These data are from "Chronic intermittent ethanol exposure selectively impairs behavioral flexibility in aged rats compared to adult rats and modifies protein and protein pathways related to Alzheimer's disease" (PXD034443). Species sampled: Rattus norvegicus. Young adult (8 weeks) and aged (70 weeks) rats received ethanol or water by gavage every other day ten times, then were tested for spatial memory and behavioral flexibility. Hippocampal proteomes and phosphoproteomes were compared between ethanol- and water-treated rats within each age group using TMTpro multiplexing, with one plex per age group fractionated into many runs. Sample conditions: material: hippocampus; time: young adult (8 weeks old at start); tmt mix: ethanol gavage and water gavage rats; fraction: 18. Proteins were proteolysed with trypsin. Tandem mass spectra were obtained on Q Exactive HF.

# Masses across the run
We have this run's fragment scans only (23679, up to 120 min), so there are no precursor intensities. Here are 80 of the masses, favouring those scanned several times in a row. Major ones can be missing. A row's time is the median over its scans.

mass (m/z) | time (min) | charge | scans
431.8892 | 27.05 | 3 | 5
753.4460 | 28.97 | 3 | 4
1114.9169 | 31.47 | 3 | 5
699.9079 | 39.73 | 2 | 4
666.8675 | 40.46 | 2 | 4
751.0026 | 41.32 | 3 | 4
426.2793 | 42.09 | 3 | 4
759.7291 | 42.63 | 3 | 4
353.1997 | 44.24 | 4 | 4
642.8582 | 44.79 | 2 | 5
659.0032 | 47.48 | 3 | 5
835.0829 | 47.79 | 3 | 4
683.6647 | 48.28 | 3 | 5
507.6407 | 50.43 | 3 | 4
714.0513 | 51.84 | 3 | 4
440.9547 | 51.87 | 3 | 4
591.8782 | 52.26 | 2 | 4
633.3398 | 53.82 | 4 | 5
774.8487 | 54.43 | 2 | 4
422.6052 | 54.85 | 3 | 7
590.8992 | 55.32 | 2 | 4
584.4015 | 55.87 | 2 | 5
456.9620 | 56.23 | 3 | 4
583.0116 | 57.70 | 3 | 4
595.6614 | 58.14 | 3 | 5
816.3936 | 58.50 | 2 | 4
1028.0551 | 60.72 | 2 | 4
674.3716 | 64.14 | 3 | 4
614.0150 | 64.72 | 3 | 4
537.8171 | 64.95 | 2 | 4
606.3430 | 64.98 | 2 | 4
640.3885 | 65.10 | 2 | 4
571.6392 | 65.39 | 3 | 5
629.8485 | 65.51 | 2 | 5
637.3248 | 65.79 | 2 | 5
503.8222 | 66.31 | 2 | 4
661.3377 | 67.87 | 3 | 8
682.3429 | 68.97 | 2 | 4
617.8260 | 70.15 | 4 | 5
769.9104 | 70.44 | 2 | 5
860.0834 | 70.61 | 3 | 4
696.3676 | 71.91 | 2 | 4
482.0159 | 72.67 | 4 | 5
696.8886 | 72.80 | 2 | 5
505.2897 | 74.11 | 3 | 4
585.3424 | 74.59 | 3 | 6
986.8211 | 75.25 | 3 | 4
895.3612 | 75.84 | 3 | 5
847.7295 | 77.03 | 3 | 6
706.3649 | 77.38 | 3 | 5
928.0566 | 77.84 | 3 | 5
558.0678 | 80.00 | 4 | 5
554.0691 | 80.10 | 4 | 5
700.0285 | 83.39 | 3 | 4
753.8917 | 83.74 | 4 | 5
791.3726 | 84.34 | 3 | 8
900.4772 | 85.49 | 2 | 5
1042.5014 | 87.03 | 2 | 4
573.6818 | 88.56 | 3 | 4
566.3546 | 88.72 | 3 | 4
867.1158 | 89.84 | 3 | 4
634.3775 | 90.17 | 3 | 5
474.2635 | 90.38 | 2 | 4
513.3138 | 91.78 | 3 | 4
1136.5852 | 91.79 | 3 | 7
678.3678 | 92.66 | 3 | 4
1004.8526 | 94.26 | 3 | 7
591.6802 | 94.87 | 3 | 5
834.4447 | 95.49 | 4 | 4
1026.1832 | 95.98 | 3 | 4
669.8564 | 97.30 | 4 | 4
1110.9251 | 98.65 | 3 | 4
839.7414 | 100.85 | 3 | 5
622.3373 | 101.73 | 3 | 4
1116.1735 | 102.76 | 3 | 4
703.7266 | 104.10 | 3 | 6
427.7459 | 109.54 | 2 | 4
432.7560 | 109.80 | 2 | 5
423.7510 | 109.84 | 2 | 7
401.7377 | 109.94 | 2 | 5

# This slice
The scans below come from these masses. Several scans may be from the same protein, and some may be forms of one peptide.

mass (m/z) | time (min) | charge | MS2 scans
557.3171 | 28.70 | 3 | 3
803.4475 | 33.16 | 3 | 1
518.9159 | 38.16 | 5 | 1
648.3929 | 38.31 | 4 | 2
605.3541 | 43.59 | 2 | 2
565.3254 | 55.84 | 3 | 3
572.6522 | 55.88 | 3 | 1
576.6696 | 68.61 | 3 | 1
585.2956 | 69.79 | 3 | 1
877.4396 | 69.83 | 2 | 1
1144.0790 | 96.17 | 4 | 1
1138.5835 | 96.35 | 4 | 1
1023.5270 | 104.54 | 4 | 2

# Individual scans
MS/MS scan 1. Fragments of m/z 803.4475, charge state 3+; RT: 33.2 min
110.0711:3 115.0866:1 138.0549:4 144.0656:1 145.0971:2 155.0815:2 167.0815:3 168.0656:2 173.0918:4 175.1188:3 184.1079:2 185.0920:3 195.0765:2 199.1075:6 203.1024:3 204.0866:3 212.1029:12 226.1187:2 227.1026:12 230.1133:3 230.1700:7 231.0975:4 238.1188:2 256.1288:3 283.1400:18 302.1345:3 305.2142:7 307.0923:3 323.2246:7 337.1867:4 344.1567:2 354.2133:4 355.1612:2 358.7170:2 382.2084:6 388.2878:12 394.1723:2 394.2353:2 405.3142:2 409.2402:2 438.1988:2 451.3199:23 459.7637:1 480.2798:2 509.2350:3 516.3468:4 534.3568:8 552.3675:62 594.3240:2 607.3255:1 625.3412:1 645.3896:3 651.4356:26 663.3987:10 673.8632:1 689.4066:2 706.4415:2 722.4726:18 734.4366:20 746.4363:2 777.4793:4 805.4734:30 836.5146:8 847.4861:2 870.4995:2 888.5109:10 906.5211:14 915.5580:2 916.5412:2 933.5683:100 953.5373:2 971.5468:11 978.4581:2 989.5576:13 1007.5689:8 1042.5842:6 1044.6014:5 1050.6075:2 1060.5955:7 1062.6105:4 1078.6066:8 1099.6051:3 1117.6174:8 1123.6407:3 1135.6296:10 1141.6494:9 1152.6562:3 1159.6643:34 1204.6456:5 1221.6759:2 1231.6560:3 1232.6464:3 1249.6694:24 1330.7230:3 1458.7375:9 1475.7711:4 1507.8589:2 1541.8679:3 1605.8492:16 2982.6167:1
Identified fragments: 145.0971 = int(AT-CO); 155.0815 = int(AT-H2O); 173.0918 = int(AT); 184.1079 = int(NP-CO); 185.0920 = int(TT-H2O); 199.1075 = int(PE-CO); 203.1024 = int(TT); 212.1029 = int(NP); 227.1026 = int(PE); 230.1133 = int(TAG); 231.0975 = int(TE); 283.1400 = int(PNA); 302.1345 = int(TEA); 305.2142 = whole tag; 344.1567 = int(TAGN); 358.7170 = b4-H2O++; 382.2084 = int(PNAV); 394.2353 = b5-H2O++; 405.3142 = a1; 438.1988 = int(NPEP); 451.3199 = y1; 509.2350 = int(PEPNA); 516.3468 = b2-H2O; 534.3568 = b2; 552.3675 = y2; 625.3412 = b10++; 645.3896 = b3-H2O; 651.4356 = y3; 663.3987 = b3; 673.8632 = b11++; 706.4415 = a4; 722.4726 = y4; 734.4366 = b4; 777.4793 = a5; 805.4734 = b5; 836.5146 = y5; 888.5109 = b6-H2O; 906.5211 = b6; 915.5580 = y6-H2O; 916.5412 = y6-NH3; 933.5683 = y6; 989.5576 = b7-H2O; 1007.5689 = b7; 1044.6014 = y7-H2O; 1050.6075 = a8; 1060.5955 = b8-H2O; 1062.6105 = y7; 1078.6066 = b8; 1117.6174 = b9-H2O; 1135.6296 = b9; 1141.6494 = y8-H2O; 1159.6643 = y8; 1221.6759 = a10; 1231.6560 = b10-H2O; 1232.6464 = b10-NH3; 1249.6694 = b10; 1330.7230 = y10; 1458.7375 = b12-NH3; 1475.7711 = b12
Possible sequences:
  K(tmtpro)TEAATTAGNPEPNAVTK(tmtpro) 95%
Source protein: Microtubule-associated protein (Map4, A0A8I5ZRQ1)

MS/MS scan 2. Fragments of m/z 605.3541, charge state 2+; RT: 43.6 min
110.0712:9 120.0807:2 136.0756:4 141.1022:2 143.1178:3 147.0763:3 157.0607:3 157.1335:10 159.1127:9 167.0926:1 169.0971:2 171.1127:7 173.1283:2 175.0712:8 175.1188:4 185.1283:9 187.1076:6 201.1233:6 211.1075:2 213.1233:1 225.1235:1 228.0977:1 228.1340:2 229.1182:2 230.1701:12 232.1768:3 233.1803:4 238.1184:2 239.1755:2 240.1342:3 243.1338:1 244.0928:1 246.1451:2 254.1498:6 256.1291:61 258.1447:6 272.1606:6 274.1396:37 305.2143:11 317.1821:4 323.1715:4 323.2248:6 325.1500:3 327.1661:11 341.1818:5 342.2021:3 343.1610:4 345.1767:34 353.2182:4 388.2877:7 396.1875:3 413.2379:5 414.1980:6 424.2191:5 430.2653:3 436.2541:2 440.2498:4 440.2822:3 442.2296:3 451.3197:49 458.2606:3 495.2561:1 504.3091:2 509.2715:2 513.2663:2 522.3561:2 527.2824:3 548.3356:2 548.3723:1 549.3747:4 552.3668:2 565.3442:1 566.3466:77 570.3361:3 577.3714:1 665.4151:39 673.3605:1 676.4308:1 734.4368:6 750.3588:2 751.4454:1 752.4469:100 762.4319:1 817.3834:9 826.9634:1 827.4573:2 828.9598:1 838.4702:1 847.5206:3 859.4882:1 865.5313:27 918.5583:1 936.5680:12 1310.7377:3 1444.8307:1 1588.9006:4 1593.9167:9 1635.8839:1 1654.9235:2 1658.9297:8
Identified fragments: 143.1178 = int(VA-CO); 147.0763 = a2; 157.0607 = b2-H2O; 157.1335 = int(AL-CO); 159.1127 = int(SV-CO); 169.0971 = int(SV-H2O); 171.1127 = int(VA); 173.1283 = int(LS-CO); 175.0712 = b2; 185.1283 = int(AL); 187.1076 = int(SV); 201.1233 = int(LS); 240.1342 = int(SVA-H2O); 246.1451 = a3; 254.1498 = int(ALS-H2O); 256.1291 = b3-H2O; 258.1447 = int(SVA); 272.1606 = int(ALS); 274.1396 = b3; 305.2143 = whole tag; 317.1821 = a4; 327.1661 = b4-H2O; 345.1767 = b4; 430.2653 = a5; 440.2498 = b5-H2O; 451.3197 = y1; 458.2606 = b5; 527.2824 = b6-H2O; 548.3356 = y2-H2O; 566.3466 = y2; 665.4151 = y3; 734.4368 = y4-H2O; 752.4469 = y4; 847.5206 = y5-H2O; 865.5313 = y5; 918.5583 = y6-H2O; 936.5680 = y6
Possible sequences:
  SSVALSVDK(tmtpro) 99%
Source protein: Microtubule-associated protein (Map4, A0A8I5ZRQ1)

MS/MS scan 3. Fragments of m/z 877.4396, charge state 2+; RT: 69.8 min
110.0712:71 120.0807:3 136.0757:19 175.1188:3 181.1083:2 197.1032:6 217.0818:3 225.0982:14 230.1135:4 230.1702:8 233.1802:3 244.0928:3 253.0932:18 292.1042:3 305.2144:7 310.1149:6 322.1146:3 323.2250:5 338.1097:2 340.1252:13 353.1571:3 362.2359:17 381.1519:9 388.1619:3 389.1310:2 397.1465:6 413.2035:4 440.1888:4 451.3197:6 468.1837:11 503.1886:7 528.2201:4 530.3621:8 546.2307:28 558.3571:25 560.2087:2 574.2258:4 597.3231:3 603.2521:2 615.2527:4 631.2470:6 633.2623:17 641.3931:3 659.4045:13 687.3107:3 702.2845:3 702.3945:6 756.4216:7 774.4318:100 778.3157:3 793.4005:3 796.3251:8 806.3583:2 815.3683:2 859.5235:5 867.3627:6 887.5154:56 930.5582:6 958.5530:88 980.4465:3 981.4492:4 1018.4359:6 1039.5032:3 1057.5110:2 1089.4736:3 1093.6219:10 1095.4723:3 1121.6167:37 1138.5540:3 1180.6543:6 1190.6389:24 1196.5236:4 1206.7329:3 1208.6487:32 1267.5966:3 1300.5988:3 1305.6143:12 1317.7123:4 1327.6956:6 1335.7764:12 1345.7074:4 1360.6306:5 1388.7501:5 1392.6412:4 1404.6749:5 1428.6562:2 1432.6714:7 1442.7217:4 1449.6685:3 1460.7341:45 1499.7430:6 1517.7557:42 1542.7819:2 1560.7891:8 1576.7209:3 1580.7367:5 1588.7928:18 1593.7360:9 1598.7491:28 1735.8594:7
Identified fragments: 110.0712 = H immonium; 120.0807 = F immonium; 136.0757 = Y immonium; 197.1032 = int(SH-CO); 217.0818 = int(TD); 225.0982 = int(SH); 244.0928 = int(DGA); 253.0932 = int(HD); 305.2144 = whole tag; 310.1149 = int(HDG); 322.1146 = int(SHD-H2O); 340.1252 = int(SHD); 362.2359 = b1; 381.1519 = int(HDGA); 388.1619 = int(YSH); 397.1465 = int(SHDG); 413.2035 = int(PVTD); 503.1886 = int(YSHD); 528.2201 = y5-H2O; 530.3621 = a3; 546.2307 = y5; 558.3571 = b3; 597.3231 = int(PVTDLA); 615.2527 = y6-H2O; 633.2623 = y6; 641.3931 = b4-H2O; 659.4045 = b4; 756.4216 = b5-H2O; 774.4318 = b5; 778.3157 = y7-H2O; 796.3251 = y7; 859.5235 = a6; 867.3627 = y8; 887.5154 = b6; 930.5582 = a7; 958.5530 = b7; 980.4465 = y9; 1093.6219 = a8; 1095.4723 = y10; 1121.6167 = b8; 1180.6543 = a9; 1190.6389 = b9-H2O; 1196.5236 = y11; 1208.6487 = b9; 1317.7123 = a10; 1327.6956 = b10-H2O; 1345.7074 = b10; 1392.6412 = y13; 1442.7217 = b11-H2O; 1460.7341 = b11; 1499.7430 = b12-H2O; 1517.7557 = b12; 1560.7891 = a13; 1588.7928 = b13
Possible sequences:
  (tmtpro)-GPVTDLAYSHDGAF 99%
Source protein: WD repeat-containing protein 1 (Wdr1, Q5RKI0)

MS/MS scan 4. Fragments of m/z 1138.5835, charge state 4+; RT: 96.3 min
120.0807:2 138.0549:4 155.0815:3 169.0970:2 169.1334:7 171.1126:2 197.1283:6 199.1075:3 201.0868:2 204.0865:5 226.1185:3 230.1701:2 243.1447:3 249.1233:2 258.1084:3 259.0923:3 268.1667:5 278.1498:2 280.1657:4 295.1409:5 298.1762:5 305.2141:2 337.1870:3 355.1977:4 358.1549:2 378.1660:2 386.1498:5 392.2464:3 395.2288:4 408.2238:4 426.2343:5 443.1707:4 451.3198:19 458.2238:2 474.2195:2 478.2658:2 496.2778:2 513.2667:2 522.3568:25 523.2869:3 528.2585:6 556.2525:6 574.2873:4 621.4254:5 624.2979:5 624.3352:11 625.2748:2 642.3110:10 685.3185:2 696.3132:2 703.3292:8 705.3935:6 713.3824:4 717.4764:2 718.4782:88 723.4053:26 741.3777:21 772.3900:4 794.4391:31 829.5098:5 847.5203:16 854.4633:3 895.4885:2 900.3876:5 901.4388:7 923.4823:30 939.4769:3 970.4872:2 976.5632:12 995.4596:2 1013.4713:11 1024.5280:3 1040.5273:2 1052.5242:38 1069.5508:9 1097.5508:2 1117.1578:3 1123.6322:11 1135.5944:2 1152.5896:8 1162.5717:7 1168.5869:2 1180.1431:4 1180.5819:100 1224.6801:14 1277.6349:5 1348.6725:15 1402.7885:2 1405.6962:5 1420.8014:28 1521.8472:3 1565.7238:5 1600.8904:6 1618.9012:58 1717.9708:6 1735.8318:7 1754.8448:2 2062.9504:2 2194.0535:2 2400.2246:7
Identified fragments: 120.0807 = F immonium; 155.0815 = int(PG); 169.0970 = int(PA); 169.1334 = int(VP-CO); 171.1126 = int(VA); 197.1283 = int(VP); 199.1075 = int(PT); 201.0868 = int(AE); 226.1185 = int(QP); 249.1233 = int(TF); 258.1084 = int(EQ); 259.0923 = int(EE); 268.1667 = int(LPG); 280.1657 = int(VPT-H2O); 298.1762 = int(VPT); 305.2141 = whole tag; 355.1977 = int(PGLS); 378.1660 = int(TFE); 386.1498 = int(PAGC(cam)); 392.2464 = b1; 395.2288 = int(VPTP); 426.2343 = int(PGLSA); 443.1707 = int(PAGC(cam)G); 451.3198 = y1; 496.2778 = int(PTPVT); 513.2667 = int(PGLSAS); 522.3568 = y2; 523.2869 = b2; 556.2525 = int(PAGC(cam)GL); 574.2873 = int(PVTFE); 621.4254 = y3; 624.3352 = b3; 703.3292 = int(PVTFEE); 705.3935 = b4-H2O; 718.4782 = y4; 723.4053 = b4; 794.4391 = b5; 829.5098 = y5-H2O; 847.5203 = y5; 895.4885 = a6; 923.4823 = b6; 976.5632 = y6; 1024.5280 = a7; 1052.5242 = b7; 1123.6322 = y7; 1152.5896 = a8; 1162.5717 = b8-H2O; 1180.1431 = y20++; 1180.5819 = b8; 1224.6801 = y8; 1277.6349 = b9; 1348.6725 = b10; 1402.7885 = y10-H2O; 1405.6962 = b11; 1420.8014 = y10; 1521.8472 = y11; 1565.7238 = b12; 1600.8904 = y12-H2O; 1618.9012 = y12; 1717.9708 = y13; 1735.8318 = b14; 2062.9504 = b18-NH3
Possible sequences:
  (tmtpro)-SMTVAEEQPAGC(cam)GLSAGELPGLSASEVPTPVTFEEPVAK(tmtpro) 99%
Source protein: Microtubule-associated protein (Map4, A0A8I5ZRQ1)

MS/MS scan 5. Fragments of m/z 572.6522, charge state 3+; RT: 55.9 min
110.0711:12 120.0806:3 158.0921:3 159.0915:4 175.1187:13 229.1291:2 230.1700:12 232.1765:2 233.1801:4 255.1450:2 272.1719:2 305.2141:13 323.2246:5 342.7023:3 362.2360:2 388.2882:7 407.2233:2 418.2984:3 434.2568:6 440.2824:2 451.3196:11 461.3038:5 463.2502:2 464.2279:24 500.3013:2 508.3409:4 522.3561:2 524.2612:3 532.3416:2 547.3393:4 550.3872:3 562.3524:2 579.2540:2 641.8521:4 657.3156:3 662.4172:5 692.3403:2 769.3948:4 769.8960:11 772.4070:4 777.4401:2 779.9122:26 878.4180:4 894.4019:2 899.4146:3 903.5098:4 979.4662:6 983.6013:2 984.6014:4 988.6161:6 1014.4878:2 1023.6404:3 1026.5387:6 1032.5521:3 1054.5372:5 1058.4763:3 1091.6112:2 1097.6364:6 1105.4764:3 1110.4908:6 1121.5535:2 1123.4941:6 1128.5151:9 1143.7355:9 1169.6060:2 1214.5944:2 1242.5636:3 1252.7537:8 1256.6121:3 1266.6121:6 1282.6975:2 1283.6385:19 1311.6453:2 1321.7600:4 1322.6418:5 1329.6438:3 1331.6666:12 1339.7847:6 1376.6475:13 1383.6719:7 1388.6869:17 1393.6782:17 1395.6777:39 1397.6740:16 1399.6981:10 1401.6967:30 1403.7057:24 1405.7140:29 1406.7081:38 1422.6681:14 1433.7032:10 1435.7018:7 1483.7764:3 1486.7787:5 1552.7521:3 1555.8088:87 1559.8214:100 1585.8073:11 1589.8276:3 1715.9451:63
Identified fragments: -
Possible sequences: no peptide assigned

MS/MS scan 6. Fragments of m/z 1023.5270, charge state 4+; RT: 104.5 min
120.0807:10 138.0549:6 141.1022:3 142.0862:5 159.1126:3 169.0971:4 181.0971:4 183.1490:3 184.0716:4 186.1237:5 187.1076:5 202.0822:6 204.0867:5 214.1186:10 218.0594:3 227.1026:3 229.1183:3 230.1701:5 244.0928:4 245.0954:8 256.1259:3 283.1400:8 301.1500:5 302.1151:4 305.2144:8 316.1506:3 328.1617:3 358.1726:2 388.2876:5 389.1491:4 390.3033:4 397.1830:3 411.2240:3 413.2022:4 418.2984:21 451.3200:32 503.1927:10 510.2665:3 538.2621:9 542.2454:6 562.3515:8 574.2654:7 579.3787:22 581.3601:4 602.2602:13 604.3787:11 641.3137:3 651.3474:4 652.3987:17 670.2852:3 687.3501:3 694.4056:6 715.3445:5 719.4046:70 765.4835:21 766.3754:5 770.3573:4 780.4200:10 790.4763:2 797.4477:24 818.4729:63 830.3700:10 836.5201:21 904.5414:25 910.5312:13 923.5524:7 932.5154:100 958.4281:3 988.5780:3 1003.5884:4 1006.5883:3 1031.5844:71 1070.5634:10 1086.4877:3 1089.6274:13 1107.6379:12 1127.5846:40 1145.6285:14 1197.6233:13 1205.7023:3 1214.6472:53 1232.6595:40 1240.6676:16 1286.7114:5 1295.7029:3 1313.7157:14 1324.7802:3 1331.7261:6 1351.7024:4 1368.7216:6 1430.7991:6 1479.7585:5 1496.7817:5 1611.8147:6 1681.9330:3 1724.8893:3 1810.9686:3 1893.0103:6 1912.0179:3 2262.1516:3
Identified fragments: 120.0807 = F immonium; 159.1126 = int(SV-CO); 169.0971 = int(SV-H2O); 184.0716 = int(NS-H2O); 186.1237 = int(VN-CO); 187.1076 = int(SV); 202.0822 = int(NS); 214.1186 = int(VN); 218.0594 = int(GC(cam)); 229.1183 = int(LD); 244.0928 = int(DQ); 245.0954 = int(PM(ox)); 283.1400 = int(VNS-H2O); 301.1500 = int(VNS); 302.1151 = int(WD); 305.2144 = whole tag; 328.1617 = int(NVN); 358.1726 = int(GSNV); 389.1491 = int(PM(ox)GS); 390.3033 = a1; 418.2984 = b1; 451.3200 = y1; 503.1927 = int(PM(ox)GSN); 562.3515 = y2-NH3; 579.3787 = y2; 602.2602 = int(PM(ox)GSNV); 604.3787 = b2; 719.4046 = b3; 780.4200 = y3-NH3; 790.4763 = a4; 797.4477 = y3; 818.4729 = b4; 910.5312 = y4; 932.5154 = b5; 1003.5884 = a6; 1031.5844 = b6; 1070.5634 = y5; 1127.5846 = y6; 1145.6285 = b7; 1214.6472 = b8-H2O; 1232.6595 = b8; 1240.6676 = y7; 1313.7157 = b9-H2O; 1331.7261 = b9; 1351.7024 = y8-NH3; 1368.7216 = y8; 1430.7991 = b10; 1479.7585 = y9-NH3; 1496.7817 = y9; 1611.8147 = y10; 1724.8893 = y11; 2262.1516 = y17-CH4SO
Possible sequences:
  (tmtpro)-IWDVNVNSVVSTFPM(ox)GSNVLDQQLGC(cam)LW(diox)QK(tmtpro) 75%
  (tmtpro)-IWDVNVNSVVSTFP(ox)MGSNVLDQQLGC(cam)LW(diox)QK(tmtpro) 15%
Too few site-determining ions to place the modification firmly.
Source protein: WD repeat-containing protein 1 (Wdr1, Q5RKI0)

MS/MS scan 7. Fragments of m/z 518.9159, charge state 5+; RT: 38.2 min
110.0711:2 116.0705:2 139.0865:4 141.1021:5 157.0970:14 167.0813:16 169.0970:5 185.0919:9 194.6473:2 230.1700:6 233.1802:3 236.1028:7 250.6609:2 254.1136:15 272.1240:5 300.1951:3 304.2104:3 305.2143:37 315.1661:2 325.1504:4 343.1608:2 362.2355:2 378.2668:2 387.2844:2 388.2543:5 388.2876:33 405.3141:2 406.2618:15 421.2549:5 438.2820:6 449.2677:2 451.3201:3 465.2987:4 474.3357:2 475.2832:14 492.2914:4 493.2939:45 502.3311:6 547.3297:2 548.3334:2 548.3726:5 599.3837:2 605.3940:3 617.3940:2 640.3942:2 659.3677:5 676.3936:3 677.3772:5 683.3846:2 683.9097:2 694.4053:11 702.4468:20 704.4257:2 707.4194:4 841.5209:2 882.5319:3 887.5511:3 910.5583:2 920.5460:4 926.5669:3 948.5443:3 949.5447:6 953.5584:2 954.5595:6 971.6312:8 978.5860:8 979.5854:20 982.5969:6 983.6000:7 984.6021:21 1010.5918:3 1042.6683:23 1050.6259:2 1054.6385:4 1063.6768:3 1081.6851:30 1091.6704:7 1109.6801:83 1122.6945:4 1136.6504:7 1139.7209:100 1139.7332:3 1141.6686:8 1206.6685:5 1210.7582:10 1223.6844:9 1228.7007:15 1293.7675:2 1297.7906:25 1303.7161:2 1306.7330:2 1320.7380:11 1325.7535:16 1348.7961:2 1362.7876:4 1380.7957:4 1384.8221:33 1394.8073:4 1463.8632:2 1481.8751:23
Identified fragments: 141.1021 = int(AP-CO); 157.0970 = int(SP-CO); 167.0813 = int(SP-H2O); 169.0970 = int(AP); 185.0919 = int(SP); 254.1136 = int(SPS-H2O); 272.1240 = int(SPS); 305.2143 = whole tag; 343.1608 = int(PSSA); 378.2668 = a1; 406.2618 = b1; 438.2820 = int(PALR); 451.3201 = y1; 465.2987 = a2; 475.2832 = b2-H2O; 493.2939 = b2; 548.3726 = y2; 599.3837 = int(PSK(tmtpro)-H2O); 605.3940 = y3; 617.3940 = int(PSK(tmtpro)); 640.3942 = y10-H2O++; 659.3677 = b4-H2O; 677.3772 = b4; 683.9097 = y11-H2O++; 702.4468 = y4; 704.4257 = int(SPSK(tmtpro)); 841.5209 = y5-NH3; 971.6312 = y6; 1042.6683 = y7; 1081.6851 = a5; 1091.6704 = b5-H2O; 1109.6801 = b5; 1122.6945 = y8-NH3; 1139.7209 = y8; 1210.7582 = y9; 1293.7675 = b7; 1297.7906 = y10; 1362.7876 = b8-H2O; 1380.7957 = b8; 1384.8221 = y11; 1463.8632 = y12-H2O; 1481.8751 = y12
Possible sequences:
  (tmtpro)-TSPSK(tmtpro)PSSAPALRPGPK(tmtpro) 99%
Source protein: Microtubule-associated protein (Map4, A0A8I5ZRQ1)

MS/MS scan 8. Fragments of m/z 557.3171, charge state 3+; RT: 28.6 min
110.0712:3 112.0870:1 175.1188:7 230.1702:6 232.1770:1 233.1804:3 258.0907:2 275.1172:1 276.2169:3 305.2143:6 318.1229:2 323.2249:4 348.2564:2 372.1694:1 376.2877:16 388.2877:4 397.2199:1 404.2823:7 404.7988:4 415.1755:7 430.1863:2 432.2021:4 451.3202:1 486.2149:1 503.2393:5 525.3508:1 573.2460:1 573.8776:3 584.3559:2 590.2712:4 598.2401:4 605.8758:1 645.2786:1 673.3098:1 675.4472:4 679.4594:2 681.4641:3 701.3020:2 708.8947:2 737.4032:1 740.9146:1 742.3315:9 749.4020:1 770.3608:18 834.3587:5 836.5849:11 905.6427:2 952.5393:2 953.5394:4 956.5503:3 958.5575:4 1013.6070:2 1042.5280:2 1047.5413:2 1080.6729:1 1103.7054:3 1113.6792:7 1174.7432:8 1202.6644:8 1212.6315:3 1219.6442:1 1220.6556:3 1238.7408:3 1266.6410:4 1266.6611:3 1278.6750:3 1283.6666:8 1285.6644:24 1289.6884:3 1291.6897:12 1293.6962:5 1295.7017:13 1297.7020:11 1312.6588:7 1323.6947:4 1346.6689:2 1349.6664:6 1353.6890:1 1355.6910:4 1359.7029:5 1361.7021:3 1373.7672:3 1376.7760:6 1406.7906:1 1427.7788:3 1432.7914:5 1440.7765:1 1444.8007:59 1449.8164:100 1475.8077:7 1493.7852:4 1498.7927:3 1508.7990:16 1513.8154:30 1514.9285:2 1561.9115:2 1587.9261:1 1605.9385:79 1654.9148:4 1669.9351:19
Identified fragments: 112.0870 = R-NH3 immonium; 175.1188 = y1; 305.2143 = whole tag; 318.1229 = y2-NH3; 376.2877 = a1; 404.2823 = b1; 415.1755 = y3-NH3; 432.2021 = y3; 486.2149 = y4-NH3; 503.2393 = y4; 573.2460 = y5-NH3; 584.3559 = b5++; 590.2712 = y5; 673.3098 = y6-CH4SO; 770.3608 = y7-CH4SO; 834.3587 = y7; 836.5849 = b2; 905.6427 = a3; 1080.6729 = b4; 1103.7054 = b5-CH4SO; 1174.7432 = b6-CH4SO; 1202.6644 = y8-CH4SO; 1238.7408 = b6; 1266.6611 = y8; 1669.9351 = p
Possible sequences:
  (tmtpro)-VK(tmtpro)PM(ox)SAPC(cam)R 90%
Source protein: Microtubule-associated protein (Map4, A0A8I5ZRQ1)

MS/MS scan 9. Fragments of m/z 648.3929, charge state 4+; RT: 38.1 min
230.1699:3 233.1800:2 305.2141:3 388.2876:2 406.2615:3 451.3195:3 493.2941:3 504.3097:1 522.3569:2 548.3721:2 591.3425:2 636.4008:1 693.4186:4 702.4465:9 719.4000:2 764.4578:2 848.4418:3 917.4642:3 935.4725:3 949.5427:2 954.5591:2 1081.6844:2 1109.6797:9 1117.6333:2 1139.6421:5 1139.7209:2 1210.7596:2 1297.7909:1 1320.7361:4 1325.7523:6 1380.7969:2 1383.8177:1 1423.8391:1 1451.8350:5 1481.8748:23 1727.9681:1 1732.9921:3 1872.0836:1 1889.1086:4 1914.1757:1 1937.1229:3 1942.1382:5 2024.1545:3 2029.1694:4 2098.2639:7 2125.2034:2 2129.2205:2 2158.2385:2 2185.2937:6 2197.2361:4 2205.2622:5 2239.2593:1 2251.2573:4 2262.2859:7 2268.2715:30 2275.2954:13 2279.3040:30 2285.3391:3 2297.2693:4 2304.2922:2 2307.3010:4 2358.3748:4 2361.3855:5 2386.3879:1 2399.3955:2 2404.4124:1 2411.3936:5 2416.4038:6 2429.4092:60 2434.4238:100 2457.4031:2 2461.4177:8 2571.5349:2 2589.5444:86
The same neutral mass as scan 7, at another charge and at about the same time. Shared peaks include that scan's b8, y1, y2, y4, y8, y9, y10 and y12.
Identified fragments: 305.2141 = whole tag; 406.2615 = b1; 451.3195 = y1; 493.2941 = b2; 548.3721 = y2; 702.4465 = y4; 1081.6844 = a5; 1109.6797 = b5; 1139.7209 = y8; 1210.7596 = y9; 1297.7909 = y10; 1380.7969 = b8; 1423.8391 = a9; 1451.8350 = b9; 1481.8748 = y12; 1872.0836 = b13-NH3; 1889.1086 = b13; 1914.1757 = y13; 2098.2639 = y15; 2185.2937 = y16
Possible sequences:
  (tmtpro)-TSPSK(tmtpro)PSSAPALRPGPK(tmtpro) 99%
Source protein: Microtubule-associated protein (Map4, A0A8I5ZRQ1)

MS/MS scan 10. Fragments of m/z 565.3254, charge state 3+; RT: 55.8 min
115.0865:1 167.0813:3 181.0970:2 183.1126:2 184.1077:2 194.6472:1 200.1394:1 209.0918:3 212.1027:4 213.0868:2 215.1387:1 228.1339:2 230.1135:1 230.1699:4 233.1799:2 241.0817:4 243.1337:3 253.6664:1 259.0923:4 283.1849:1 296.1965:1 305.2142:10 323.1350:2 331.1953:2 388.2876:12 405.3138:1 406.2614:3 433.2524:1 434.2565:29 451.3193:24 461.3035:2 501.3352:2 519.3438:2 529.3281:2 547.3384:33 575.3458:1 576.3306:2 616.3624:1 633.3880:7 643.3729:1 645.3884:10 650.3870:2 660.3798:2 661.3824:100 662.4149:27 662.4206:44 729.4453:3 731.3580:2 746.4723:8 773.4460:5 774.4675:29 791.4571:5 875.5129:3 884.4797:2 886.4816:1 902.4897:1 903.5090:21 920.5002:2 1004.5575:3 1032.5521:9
Identified fragments: 184.1077 = int(PN-CO); 200.1394 = int(LN-CO); 212.1027 = int(PN); 215.1387 = int(IE-CO); 228.1339 = int(LN); 241.0817 = int(EE-H2O); 243.1337 = int(IE); 259.0923 = int(EE); 283.1849 = y2++; 305.2142 = whole tag; 406.2614 = a1; 434.2565 = b1; 451.3193 = y1; 519.3438 = a2; 529.3281 = b2-H2O; 547.3384 = b2; 633.3880 = a3; 643.3729 = b3-H2O; 645.3884 = y3-NH3; 661.3824 = b3; 662.4149 = y3; 746.4723 = a4; 773.4460 = y4-H2O; 774.4675 = b4; 791.4571 = y4; 875.5129 = a5; 886.4816 = b5-NH3; 902.4897 = y5-H2O; 903.5090 = b5; 920.5002 = y5; 1004.5575 = a6; 1032.5521 = b6
Possible sequences:
  (tmtpro)-ELNIEEPNK(tmtpro) 99%
Source protein: Microtubule-associated protein (Map4, A0A8I5ZRQ1)

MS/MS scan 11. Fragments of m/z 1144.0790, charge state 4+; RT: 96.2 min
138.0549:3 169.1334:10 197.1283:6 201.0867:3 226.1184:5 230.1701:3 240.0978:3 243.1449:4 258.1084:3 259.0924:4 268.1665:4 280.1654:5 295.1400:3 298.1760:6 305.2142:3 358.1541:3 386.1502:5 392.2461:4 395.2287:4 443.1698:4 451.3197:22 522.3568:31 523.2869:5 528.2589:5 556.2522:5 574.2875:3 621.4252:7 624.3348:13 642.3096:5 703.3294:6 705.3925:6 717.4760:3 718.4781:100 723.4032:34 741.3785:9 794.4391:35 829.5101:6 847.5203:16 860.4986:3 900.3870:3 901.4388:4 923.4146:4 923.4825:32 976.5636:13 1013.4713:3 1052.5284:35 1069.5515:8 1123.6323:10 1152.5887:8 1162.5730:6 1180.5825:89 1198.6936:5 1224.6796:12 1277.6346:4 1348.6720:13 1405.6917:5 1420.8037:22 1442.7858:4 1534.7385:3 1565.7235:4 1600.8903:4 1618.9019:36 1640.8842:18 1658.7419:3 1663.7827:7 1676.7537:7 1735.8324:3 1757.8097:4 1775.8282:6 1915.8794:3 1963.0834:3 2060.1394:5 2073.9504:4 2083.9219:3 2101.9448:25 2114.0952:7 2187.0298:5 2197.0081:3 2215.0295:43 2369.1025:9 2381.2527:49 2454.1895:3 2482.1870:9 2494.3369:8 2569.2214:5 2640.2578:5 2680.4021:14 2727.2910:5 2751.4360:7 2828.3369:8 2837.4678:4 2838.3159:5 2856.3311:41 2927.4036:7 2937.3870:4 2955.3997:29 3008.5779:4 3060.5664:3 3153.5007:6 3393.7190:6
Against scan 4, the neutral mass is about 21.98 Da heavier. The peaks in common include scan 4's y3, y4, y5, y6, y7, y8, y10 and y12.
Identified fragments: 169.1334 = int(VP-CO); 197.1283 = int(VP); 201.0867 = int(AE); 226.1184 = int(QP); 240.0978 = int(EQ-H2O); 258.1084 = int(EQ); 259.0924 = int(EE); 268.1665 = int(LPG); 280.1654 = int(VPT-H2O); 298.1760 = int(VPT); 305.2142 = whole tag; 386.1502 = int(PAGC(cam)); 392.2461 = b1; 395.2287 = int(VPTP); 443.1698 = int(PAGC(cam)G); 451.3197 = y1; 522.3568 = y2; 523.2869 = b2; 556.2522 = int(PAGC(cam)GL); 574.2875 = int(PVTFE); 621.4252 = y3; 624.3348 = b3; 703.3294 = int(PVTFEE); 705.3925 = b4-H2O; 718.4781 = y4; 723.4032 = b4; 794.4391 = b5; 829.5101 = y5-H2O; 847.5203 = y5; 923.4825 = b6; 976.5636 = y6; 1052.5284 = b7; 1123.6323 = y7; 1152.5887 = a8; 1162.5730 = b8-H2O; 1180.5825 = b8; 1224.6796 = y8; 1277.6346 = b9; 1348.6720 = b10; 1405.6917 = b11; 1420.8037 = y10; 1565.7235 = b12; 1600.8903 = y12-H2O; 1618.9019 = y12; 1735.8324 = b14; 2073.9504 = a18; 2083.9219 = b18-H2O; 2101.9448 = b18; 2187.0298 = a19; 2197.0081 = b19-H2O; 2215.0295 = b19; 2369.1025 = b21; 2454.1895 = a22; 2482.1870 = b22; 2569.2214 = b23; 2640.2578 = b24; 2680.4021 = y23; 2727.2910 = b25; 2751.4360 = y24; 2828.3369 = a26; 2838.3159 = b26-H2O; 2856.3311 = b26; 2927.4036 = a27; 2937.3870 = b27-H2O; 2955.3997 = b27; 3008.5779 = y27; 3153.5007 = b29; 3393.7190 = y31
Possible sequences:
  (tmtpro)-SMTVAEEQPAGC(cam)GLSAGELPGLSASEVPTPVTFEEPVAK(tmtpro) with a sodium ion in place of a proton (+21.982 Da); the site is not settled 90%
Source protein: Microtubule-associated protein (Map4, A0A8I5ZRQ1)

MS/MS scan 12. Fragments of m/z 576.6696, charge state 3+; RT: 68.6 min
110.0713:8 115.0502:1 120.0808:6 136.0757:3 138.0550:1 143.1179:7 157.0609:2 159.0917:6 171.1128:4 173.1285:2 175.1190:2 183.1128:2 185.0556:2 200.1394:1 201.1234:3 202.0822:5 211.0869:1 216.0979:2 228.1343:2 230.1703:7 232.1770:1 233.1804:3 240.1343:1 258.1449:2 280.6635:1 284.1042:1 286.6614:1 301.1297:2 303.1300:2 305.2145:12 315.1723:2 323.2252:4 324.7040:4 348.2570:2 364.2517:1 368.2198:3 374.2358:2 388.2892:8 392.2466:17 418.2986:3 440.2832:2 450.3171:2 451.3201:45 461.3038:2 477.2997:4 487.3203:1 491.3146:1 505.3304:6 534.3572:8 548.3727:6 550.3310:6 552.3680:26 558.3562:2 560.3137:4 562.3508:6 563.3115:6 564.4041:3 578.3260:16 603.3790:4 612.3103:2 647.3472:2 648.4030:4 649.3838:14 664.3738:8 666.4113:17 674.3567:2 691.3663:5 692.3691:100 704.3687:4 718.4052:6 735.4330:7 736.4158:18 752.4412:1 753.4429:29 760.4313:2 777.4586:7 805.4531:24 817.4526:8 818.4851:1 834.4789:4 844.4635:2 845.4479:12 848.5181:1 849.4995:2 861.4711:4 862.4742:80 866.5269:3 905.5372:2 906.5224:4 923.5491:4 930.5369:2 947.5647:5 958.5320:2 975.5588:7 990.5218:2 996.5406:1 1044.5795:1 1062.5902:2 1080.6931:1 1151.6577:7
Identified fragments: 143.1179 = int(LG-CO); 159.0917 = W immonium; 171.1128 = int(LG); 173.1285 = int(LS-CO); 183.1128 = int(LS-H2O); 200.1394 = int(NL-CO); 201.1234 = int(LS); 202.0822 = int(SN); 216.0979 = int(NT); 228.1343 = int(NL); 240.1343 = int(GLS-H2O); 258.1449 = int(GLS); 301.1297 = int(WN); 303.1300 = int(SNT); 305.2145 = whole tag; 324.7040 = y3-H2O++; 364.2517 = a1; 368.2198 = y4-H2O++; 392.2466 = b1; 451.3201 = y1; 534.3572 = y2-H2O; 550.3310 = a2; 552.3680 = y2; 560.3137 = b2-H2O; 578.3260 = b2; 648.4030 = y3-H2O; 649.3838 = y3-NH3; 664.3738 = a3; 666.4113 = y3; 674.3567 = b3-H2O; 692.3691 = b3; 735.4330 = y4-H2O; 736.4158 = y4-NH3; 753.4429 = y4; 777.4586 = a4; 805.4531 = b4; 834.4789 = a5; 844.4635 = b5-H2O; 845.4479 = b5-NH3; 848.5181 = y5-H2O; 849.4995 = y5-NH3; 862.4742 = b5; 866.5269 = y5; 905.5372 = y6-H2O; 906.5224 = y6-NH3; 923.5491 = y6; 947.5647 = a6; 958.5320 = b6-NH3; 975.5588 = b6; 1044.5795 = b7-H2O; 1062.5902 = b7
Possible sequences:
  (tmtpro)-SWNLGLSNTK(tmtpro) 99%
Source protein: Cation-independent mannose-6-phosphate receptor (Igf2r, G3V824)

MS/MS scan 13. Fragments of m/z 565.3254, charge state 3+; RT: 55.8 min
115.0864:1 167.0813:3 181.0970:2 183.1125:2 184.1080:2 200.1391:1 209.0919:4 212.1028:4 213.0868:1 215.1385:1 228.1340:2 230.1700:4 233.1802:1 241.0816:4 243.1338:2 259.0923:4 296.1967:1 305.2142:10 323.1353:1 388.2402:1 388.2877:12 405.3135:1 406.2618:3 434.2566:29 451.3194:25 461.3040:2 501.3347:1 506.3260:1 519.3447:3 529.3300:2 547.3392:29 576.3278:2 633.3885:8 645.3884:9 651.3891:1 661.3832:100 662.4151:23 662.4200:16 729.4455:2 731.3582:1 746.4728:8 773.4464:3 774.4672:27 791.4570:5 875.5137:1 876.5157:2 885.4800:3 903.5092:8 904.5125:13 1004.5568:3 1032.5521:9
The same precursor as scan 10 and at about the same time. Shared peaks include that scan's b2, b3, b4, b5, b6, y1, y3 and y4.
Identified fragments: 184.1080 = int(PN-CO); 200.1391 = int(LN-CO); 212.1028 = int(PN); 215.1385 = int(IE-CO); 228.1340 = int(LN); 241.0816 = int(EE-H2O); 243.1338 = int(IE); 259.0923 = int(EE); 305.2142 = whole tag; 406.2618 = a1; 434.2566 = b1; 451.3194 = y1; 519.3447 = a2; 529.3300 = b2-H2O; 547.3392 = b2; 633.3885 = a3; 645.3884 = y3-NH3; 661.3832 = b3; 662.4151 = y3; 746.4728 = a4; 773.4464 = y4-H2O; 774.4672 = b4; 791.4570 = y4; 875.5137 = a5; 903.5092 = b5; 1004.5568 = a6; 1032.5521 = b6
Possible sequences:
  (tmtpro)-ELNIEEPNK(tmtpro) 99%
Source protein: Microtubule-associated protein (Map4, A0A8I5ZRQ1)

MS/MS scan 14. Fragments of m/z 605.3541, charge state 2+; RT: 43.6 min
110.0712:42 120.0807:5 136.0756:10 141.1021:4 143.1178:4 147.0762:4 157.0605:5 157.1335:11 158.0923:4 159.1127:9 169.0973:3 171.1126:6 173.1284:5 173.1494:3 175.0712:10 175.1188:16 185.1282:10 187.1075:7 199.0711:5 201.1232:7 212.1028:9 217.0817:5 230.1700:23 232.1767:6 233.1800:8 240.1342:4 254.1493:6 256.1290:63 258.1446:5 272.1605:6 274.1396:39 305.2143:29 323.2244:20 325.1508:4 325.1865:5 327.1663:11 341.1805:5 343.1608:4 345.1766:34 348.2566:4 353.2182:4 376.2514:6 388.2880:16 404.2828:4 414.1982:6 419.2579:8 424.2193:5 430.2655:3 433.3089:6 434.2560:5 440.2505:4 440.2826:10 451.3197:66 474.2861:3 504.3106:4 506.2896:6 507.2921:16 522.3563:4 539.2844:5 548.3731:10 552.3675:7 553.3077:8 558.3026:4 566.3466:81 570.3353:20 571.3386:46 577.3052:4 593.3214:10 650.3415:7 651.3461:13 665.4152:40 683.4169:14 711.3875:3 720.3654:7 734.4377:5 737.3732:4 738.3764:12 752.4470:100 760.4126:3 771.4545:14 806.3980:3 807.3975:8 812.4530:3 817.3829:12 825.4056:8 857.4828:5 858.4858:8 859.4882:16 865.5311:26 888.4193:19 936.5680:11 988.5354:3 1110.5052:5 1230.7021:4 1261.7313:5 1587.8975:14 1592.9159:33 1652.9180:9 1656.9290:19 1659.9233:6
The same precursor as scan 2 and at about the same time. The peaks in common include that scan's b3, b4, y1, y2, y3, y4, y5 and y6.
Identified fragments: 147.0762 = a2; 157.0605 = b2-H2O; 175.0712 = b2; 240.1342 = int(SVA-H2O); 254.1493 = int(ALS-H2O); 256.1290 = b3-H2O; 258.1446 = int(SVA); 272.1605 = int(ALS); 274.1396 = b3; 305.2143 = whole tag; 327.1663 = b4-H2O; 345.1766 = b4; 433.3089 = y1-H2O; 440.2505 = b5-H2O; 451.3197 = y1; 566.3466 = y2; 665.4152 = y3; 734.4377 = y4-H2O; 752.4470 = y4; 865.5311 = y5; 936.5680 = y6
Possible sequences:
  SSVALSVDK(tmtpro) 99%
Source protein: Microtubule-associated protein (Map4, A0A8I5ZRQ1)

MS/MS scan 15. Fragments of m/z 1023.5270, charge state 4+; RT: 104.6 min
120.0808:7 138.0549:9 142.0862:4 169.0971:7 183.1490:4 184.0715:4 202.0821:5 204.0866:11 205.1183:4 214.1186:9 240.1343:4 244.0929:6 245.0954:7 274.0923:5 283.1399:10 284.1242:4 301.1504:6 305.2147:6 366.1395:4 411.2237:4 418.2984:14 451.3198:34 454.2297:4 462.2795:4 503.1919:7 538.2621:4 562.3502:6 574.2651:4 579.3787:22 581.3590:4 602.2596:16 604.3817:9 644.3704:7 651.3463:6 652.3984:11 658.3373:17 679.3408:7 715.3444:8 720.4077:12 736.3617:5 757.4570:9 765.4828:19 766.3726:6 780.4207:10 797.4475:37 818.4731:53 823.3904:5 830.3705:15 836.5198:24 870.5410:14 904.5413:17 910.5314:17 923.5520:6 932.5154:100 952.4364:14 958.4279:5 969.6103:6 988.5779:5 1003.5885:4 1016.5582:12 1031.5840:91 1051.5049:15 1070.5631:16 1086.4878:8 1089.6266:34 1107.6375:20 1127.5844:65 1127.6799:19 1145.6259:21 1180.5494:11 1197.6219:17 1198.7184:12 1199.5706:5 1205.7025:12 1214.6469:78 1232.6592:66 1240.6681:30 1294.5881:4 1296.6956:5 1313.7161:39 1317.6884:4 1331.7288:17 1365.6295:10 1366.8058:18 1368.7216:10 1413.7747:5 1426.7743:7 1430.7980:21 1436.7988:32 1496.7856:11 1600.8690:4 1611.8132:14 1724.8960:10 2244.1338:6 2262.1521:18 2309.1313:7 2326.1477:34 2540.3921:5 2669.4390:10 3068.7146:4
Identified fragments: 120.0808 = F immonium; 184.0715 = int(NS-H2O); 202.0821 = int(NS); 214.1186 = int(VN); 244.0929 = int(DQ); 245.0954 = int(PM(ox)); 283.1399 = int(VNS-H2O); 301.1504 = int(VNS); 305.2147 = whole tag; 418.2984 = b1; 451.3198 = y1; 503.1919 = int(PM(ox)GSN); 562.3502 = y2-NH3; 579.3787 = y2; 602.2596 = int(PM(ox)GSNV); 604.3817 = b2; 780.4207 = y3-NH3; 797.4475 = y3; 818.4731 = b4; 910.5314 = y4; 932.5154 = b5; 1003.5885 = a6; 1031.5840 = b6; 1070.5631 = y5; 1127.5844 = y6; 1145.6259 = b7; 1214.6469 = b8-H2O; 1232.6592 = b8; 1240.6681 = y7; 1313.7161 = b9-H2O; 1331.7288 = b9; 1368.7216 = y8; 1413.7747 = b10-NH3; 1430.7980 = b10; 1496.7856 = y9; 1600.8690 = b12-H2O; 1611.8132 = y10; 1724.8960 = y11; 2262.1521 = y17-CH4SO; 2309.1313 = y17-NH3; 2326.1477 = y17
Possible sequences:
  (tmtpro)-IWDVNVNSVVSTFPM(ox)GSNVLDQQLGC(cam)LW(diox)QK(tmtpro) 70%
  (tmtpro)-IWDVNVNSVVSTFP(ox)MGSNVLDQQLGC(cam)LW(diox)QK(tmtpro) 20%
Too few site-determining ions to place the modification firmly.
Source protein: WD repeat-containing protein 1 (Wdr1, Q5RKI0)

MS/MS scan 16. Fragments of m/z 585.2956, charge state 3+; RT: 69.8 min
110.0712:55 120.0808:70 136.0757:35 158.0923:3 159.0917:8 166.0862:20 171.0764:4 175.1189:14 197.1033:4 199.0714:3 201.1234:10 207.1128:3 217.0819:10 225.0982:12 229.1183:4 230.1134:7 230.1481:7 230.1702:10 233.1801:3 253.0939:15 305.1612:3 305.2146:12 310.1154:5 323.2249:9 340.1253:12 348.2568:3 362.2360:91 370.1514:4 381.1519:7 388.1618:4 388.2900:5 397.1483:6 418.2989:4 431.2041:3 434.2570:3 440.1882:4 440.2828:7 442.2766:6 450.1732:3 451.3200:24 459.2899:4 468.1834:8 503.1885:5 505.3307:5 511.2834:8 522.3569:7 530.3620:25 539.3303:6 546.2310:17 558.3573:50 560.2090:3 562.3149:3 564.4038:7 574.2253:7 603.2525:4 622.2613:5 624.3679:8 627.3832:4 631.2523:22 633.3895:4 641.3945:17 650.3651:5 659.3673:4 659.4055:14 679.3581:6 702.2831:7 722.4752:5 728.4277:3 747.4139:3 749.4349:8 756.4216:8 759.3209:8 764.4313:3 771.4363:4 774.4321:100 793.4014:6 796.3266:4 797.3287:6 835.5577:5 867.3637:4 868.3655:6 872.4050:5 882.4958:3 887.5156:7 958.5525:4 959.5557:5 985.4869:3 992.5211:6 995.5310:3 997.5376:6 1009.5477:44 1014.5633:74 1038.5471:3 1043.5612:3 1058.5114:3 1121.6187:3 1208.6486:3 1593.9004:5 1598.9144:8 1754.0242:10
Same neutral mass as scan 3, at another charge and at about the same time. Shared peaks include that scan's b5, b6, b7, b8, b9, y5, y7 and y8.
Identified fragments: 110.0712 = H immonium; 120.0808 = F immonium; 136.0757 = Y immonium; 166.0862 = y1; 197.1033 = int(SH-CO); 199.0714 = int(TD-H2O); 201.1234 = int(VT); 217.0819 = int(TD); 225.0982 = int(SH); 229.1183 = int(DL); 253.0939 = int(HD); 305.2146 = whole tag; 310.1154 = int(HDG); 340.1253 = int(SHD); 362.2360 = b1; 370.1514 = int(YSH-H2O); 381.1519 = int(HDGA); 388.1618 = int(YSH); 397.1483 = int(SHDG); 459.2899 = b2; 503.1885 = int(YSHD); 530.3620 = a3; 546.2310 = y5; 558.3573 = b3; 641.3945 = b4-H2O; 659.4055 = b4; 756.4216 = b5-H2O; 774.4321 = b5; 796.3266 = y7; 867.3637 = y8; 887.5156 = b6; 958.5525 = b7; 1121.6187 = b8; 1208.6486 = b9
Possible sequences:
  (tmtpro)-GPVTDLAYSHDGAF 99%
Source protein: WD repeat-containing protein 1 (Wdr1, Q5RKI0)

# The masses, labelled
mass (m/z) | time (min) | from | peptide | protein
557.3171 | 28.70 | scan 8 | (tmtpro)-VK(tmtpro)PM(ox)SAPC(cam)R | Map4
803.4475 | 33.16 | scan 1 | K(tmtpro)TEAATTAGNPEPNAVTK(tmtpro) | Map4
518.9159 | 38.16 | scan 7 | (tmtpro)-TSPSK(tmtpro)PSSAPALRPGPK(tmtpro) | Map4
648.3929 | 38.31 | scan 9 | (tmtpro)-TSPSK(tmtpro)PSSAPALRPGPK(tmtpro) | Map4
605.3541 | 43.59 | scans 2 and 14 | SSVALSVDK(tmtpro) | Map4
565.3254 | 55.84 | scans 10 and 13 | (tmtpro)-ELNIEEPNK(tmtpro) | Map4
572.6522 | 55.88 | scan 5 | unassigned | -
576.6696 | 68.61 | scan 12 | (tmtpro)-SWNLGLSNTK(tmtpro) | Igf2r
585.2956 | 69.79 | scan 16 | (tmtpro)-GPVTDLAYSHDGAF | Wdr1
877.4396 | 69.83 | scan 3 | (tmtpro)-GPVTDLAYSHDGAF | Wdr1
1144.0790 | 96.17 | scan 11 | (tmtpro)-SMTVAEEQPAGC(cam)GLSAGELPGLSASEVPTPVTFEEPVAK(tmtpro) and a sodium ion in place of a proton (+21.982 Da), position not fixed by the fragments | Map4
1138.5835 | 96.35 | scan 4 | (tmtpro)-SMTVAEEQPAGC(cam)GLSAGELPGLSASEVPTPVTFEEPVAK(tmtpro) | Map4
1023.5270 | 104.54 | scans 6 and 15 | (tmtpro)-IWDVNVNSVVSTFPM(ox)GSNVLDQQLGC(cam)LW(diox)QK(tmtpro) (site uncertain) | Wdr1

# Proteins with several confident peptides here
- Scans 1, 2, 4, 7, 8, 9, 10, 11, 13 and 14: 6 peptides of Microtubule-associated protein (Map4, A0A8I5ZRQ1). These scans cover residues 91-99, 358-396, 538-554, 641-658 and 711-728 of its 904 residues.
- Scans 3, 6, 15 and 16: 2 peptides of WD repeat-containing protein 1 (Wdr1, Q5RKI0). These scans cover residues 260-289 and 490-503 of its 606 residues.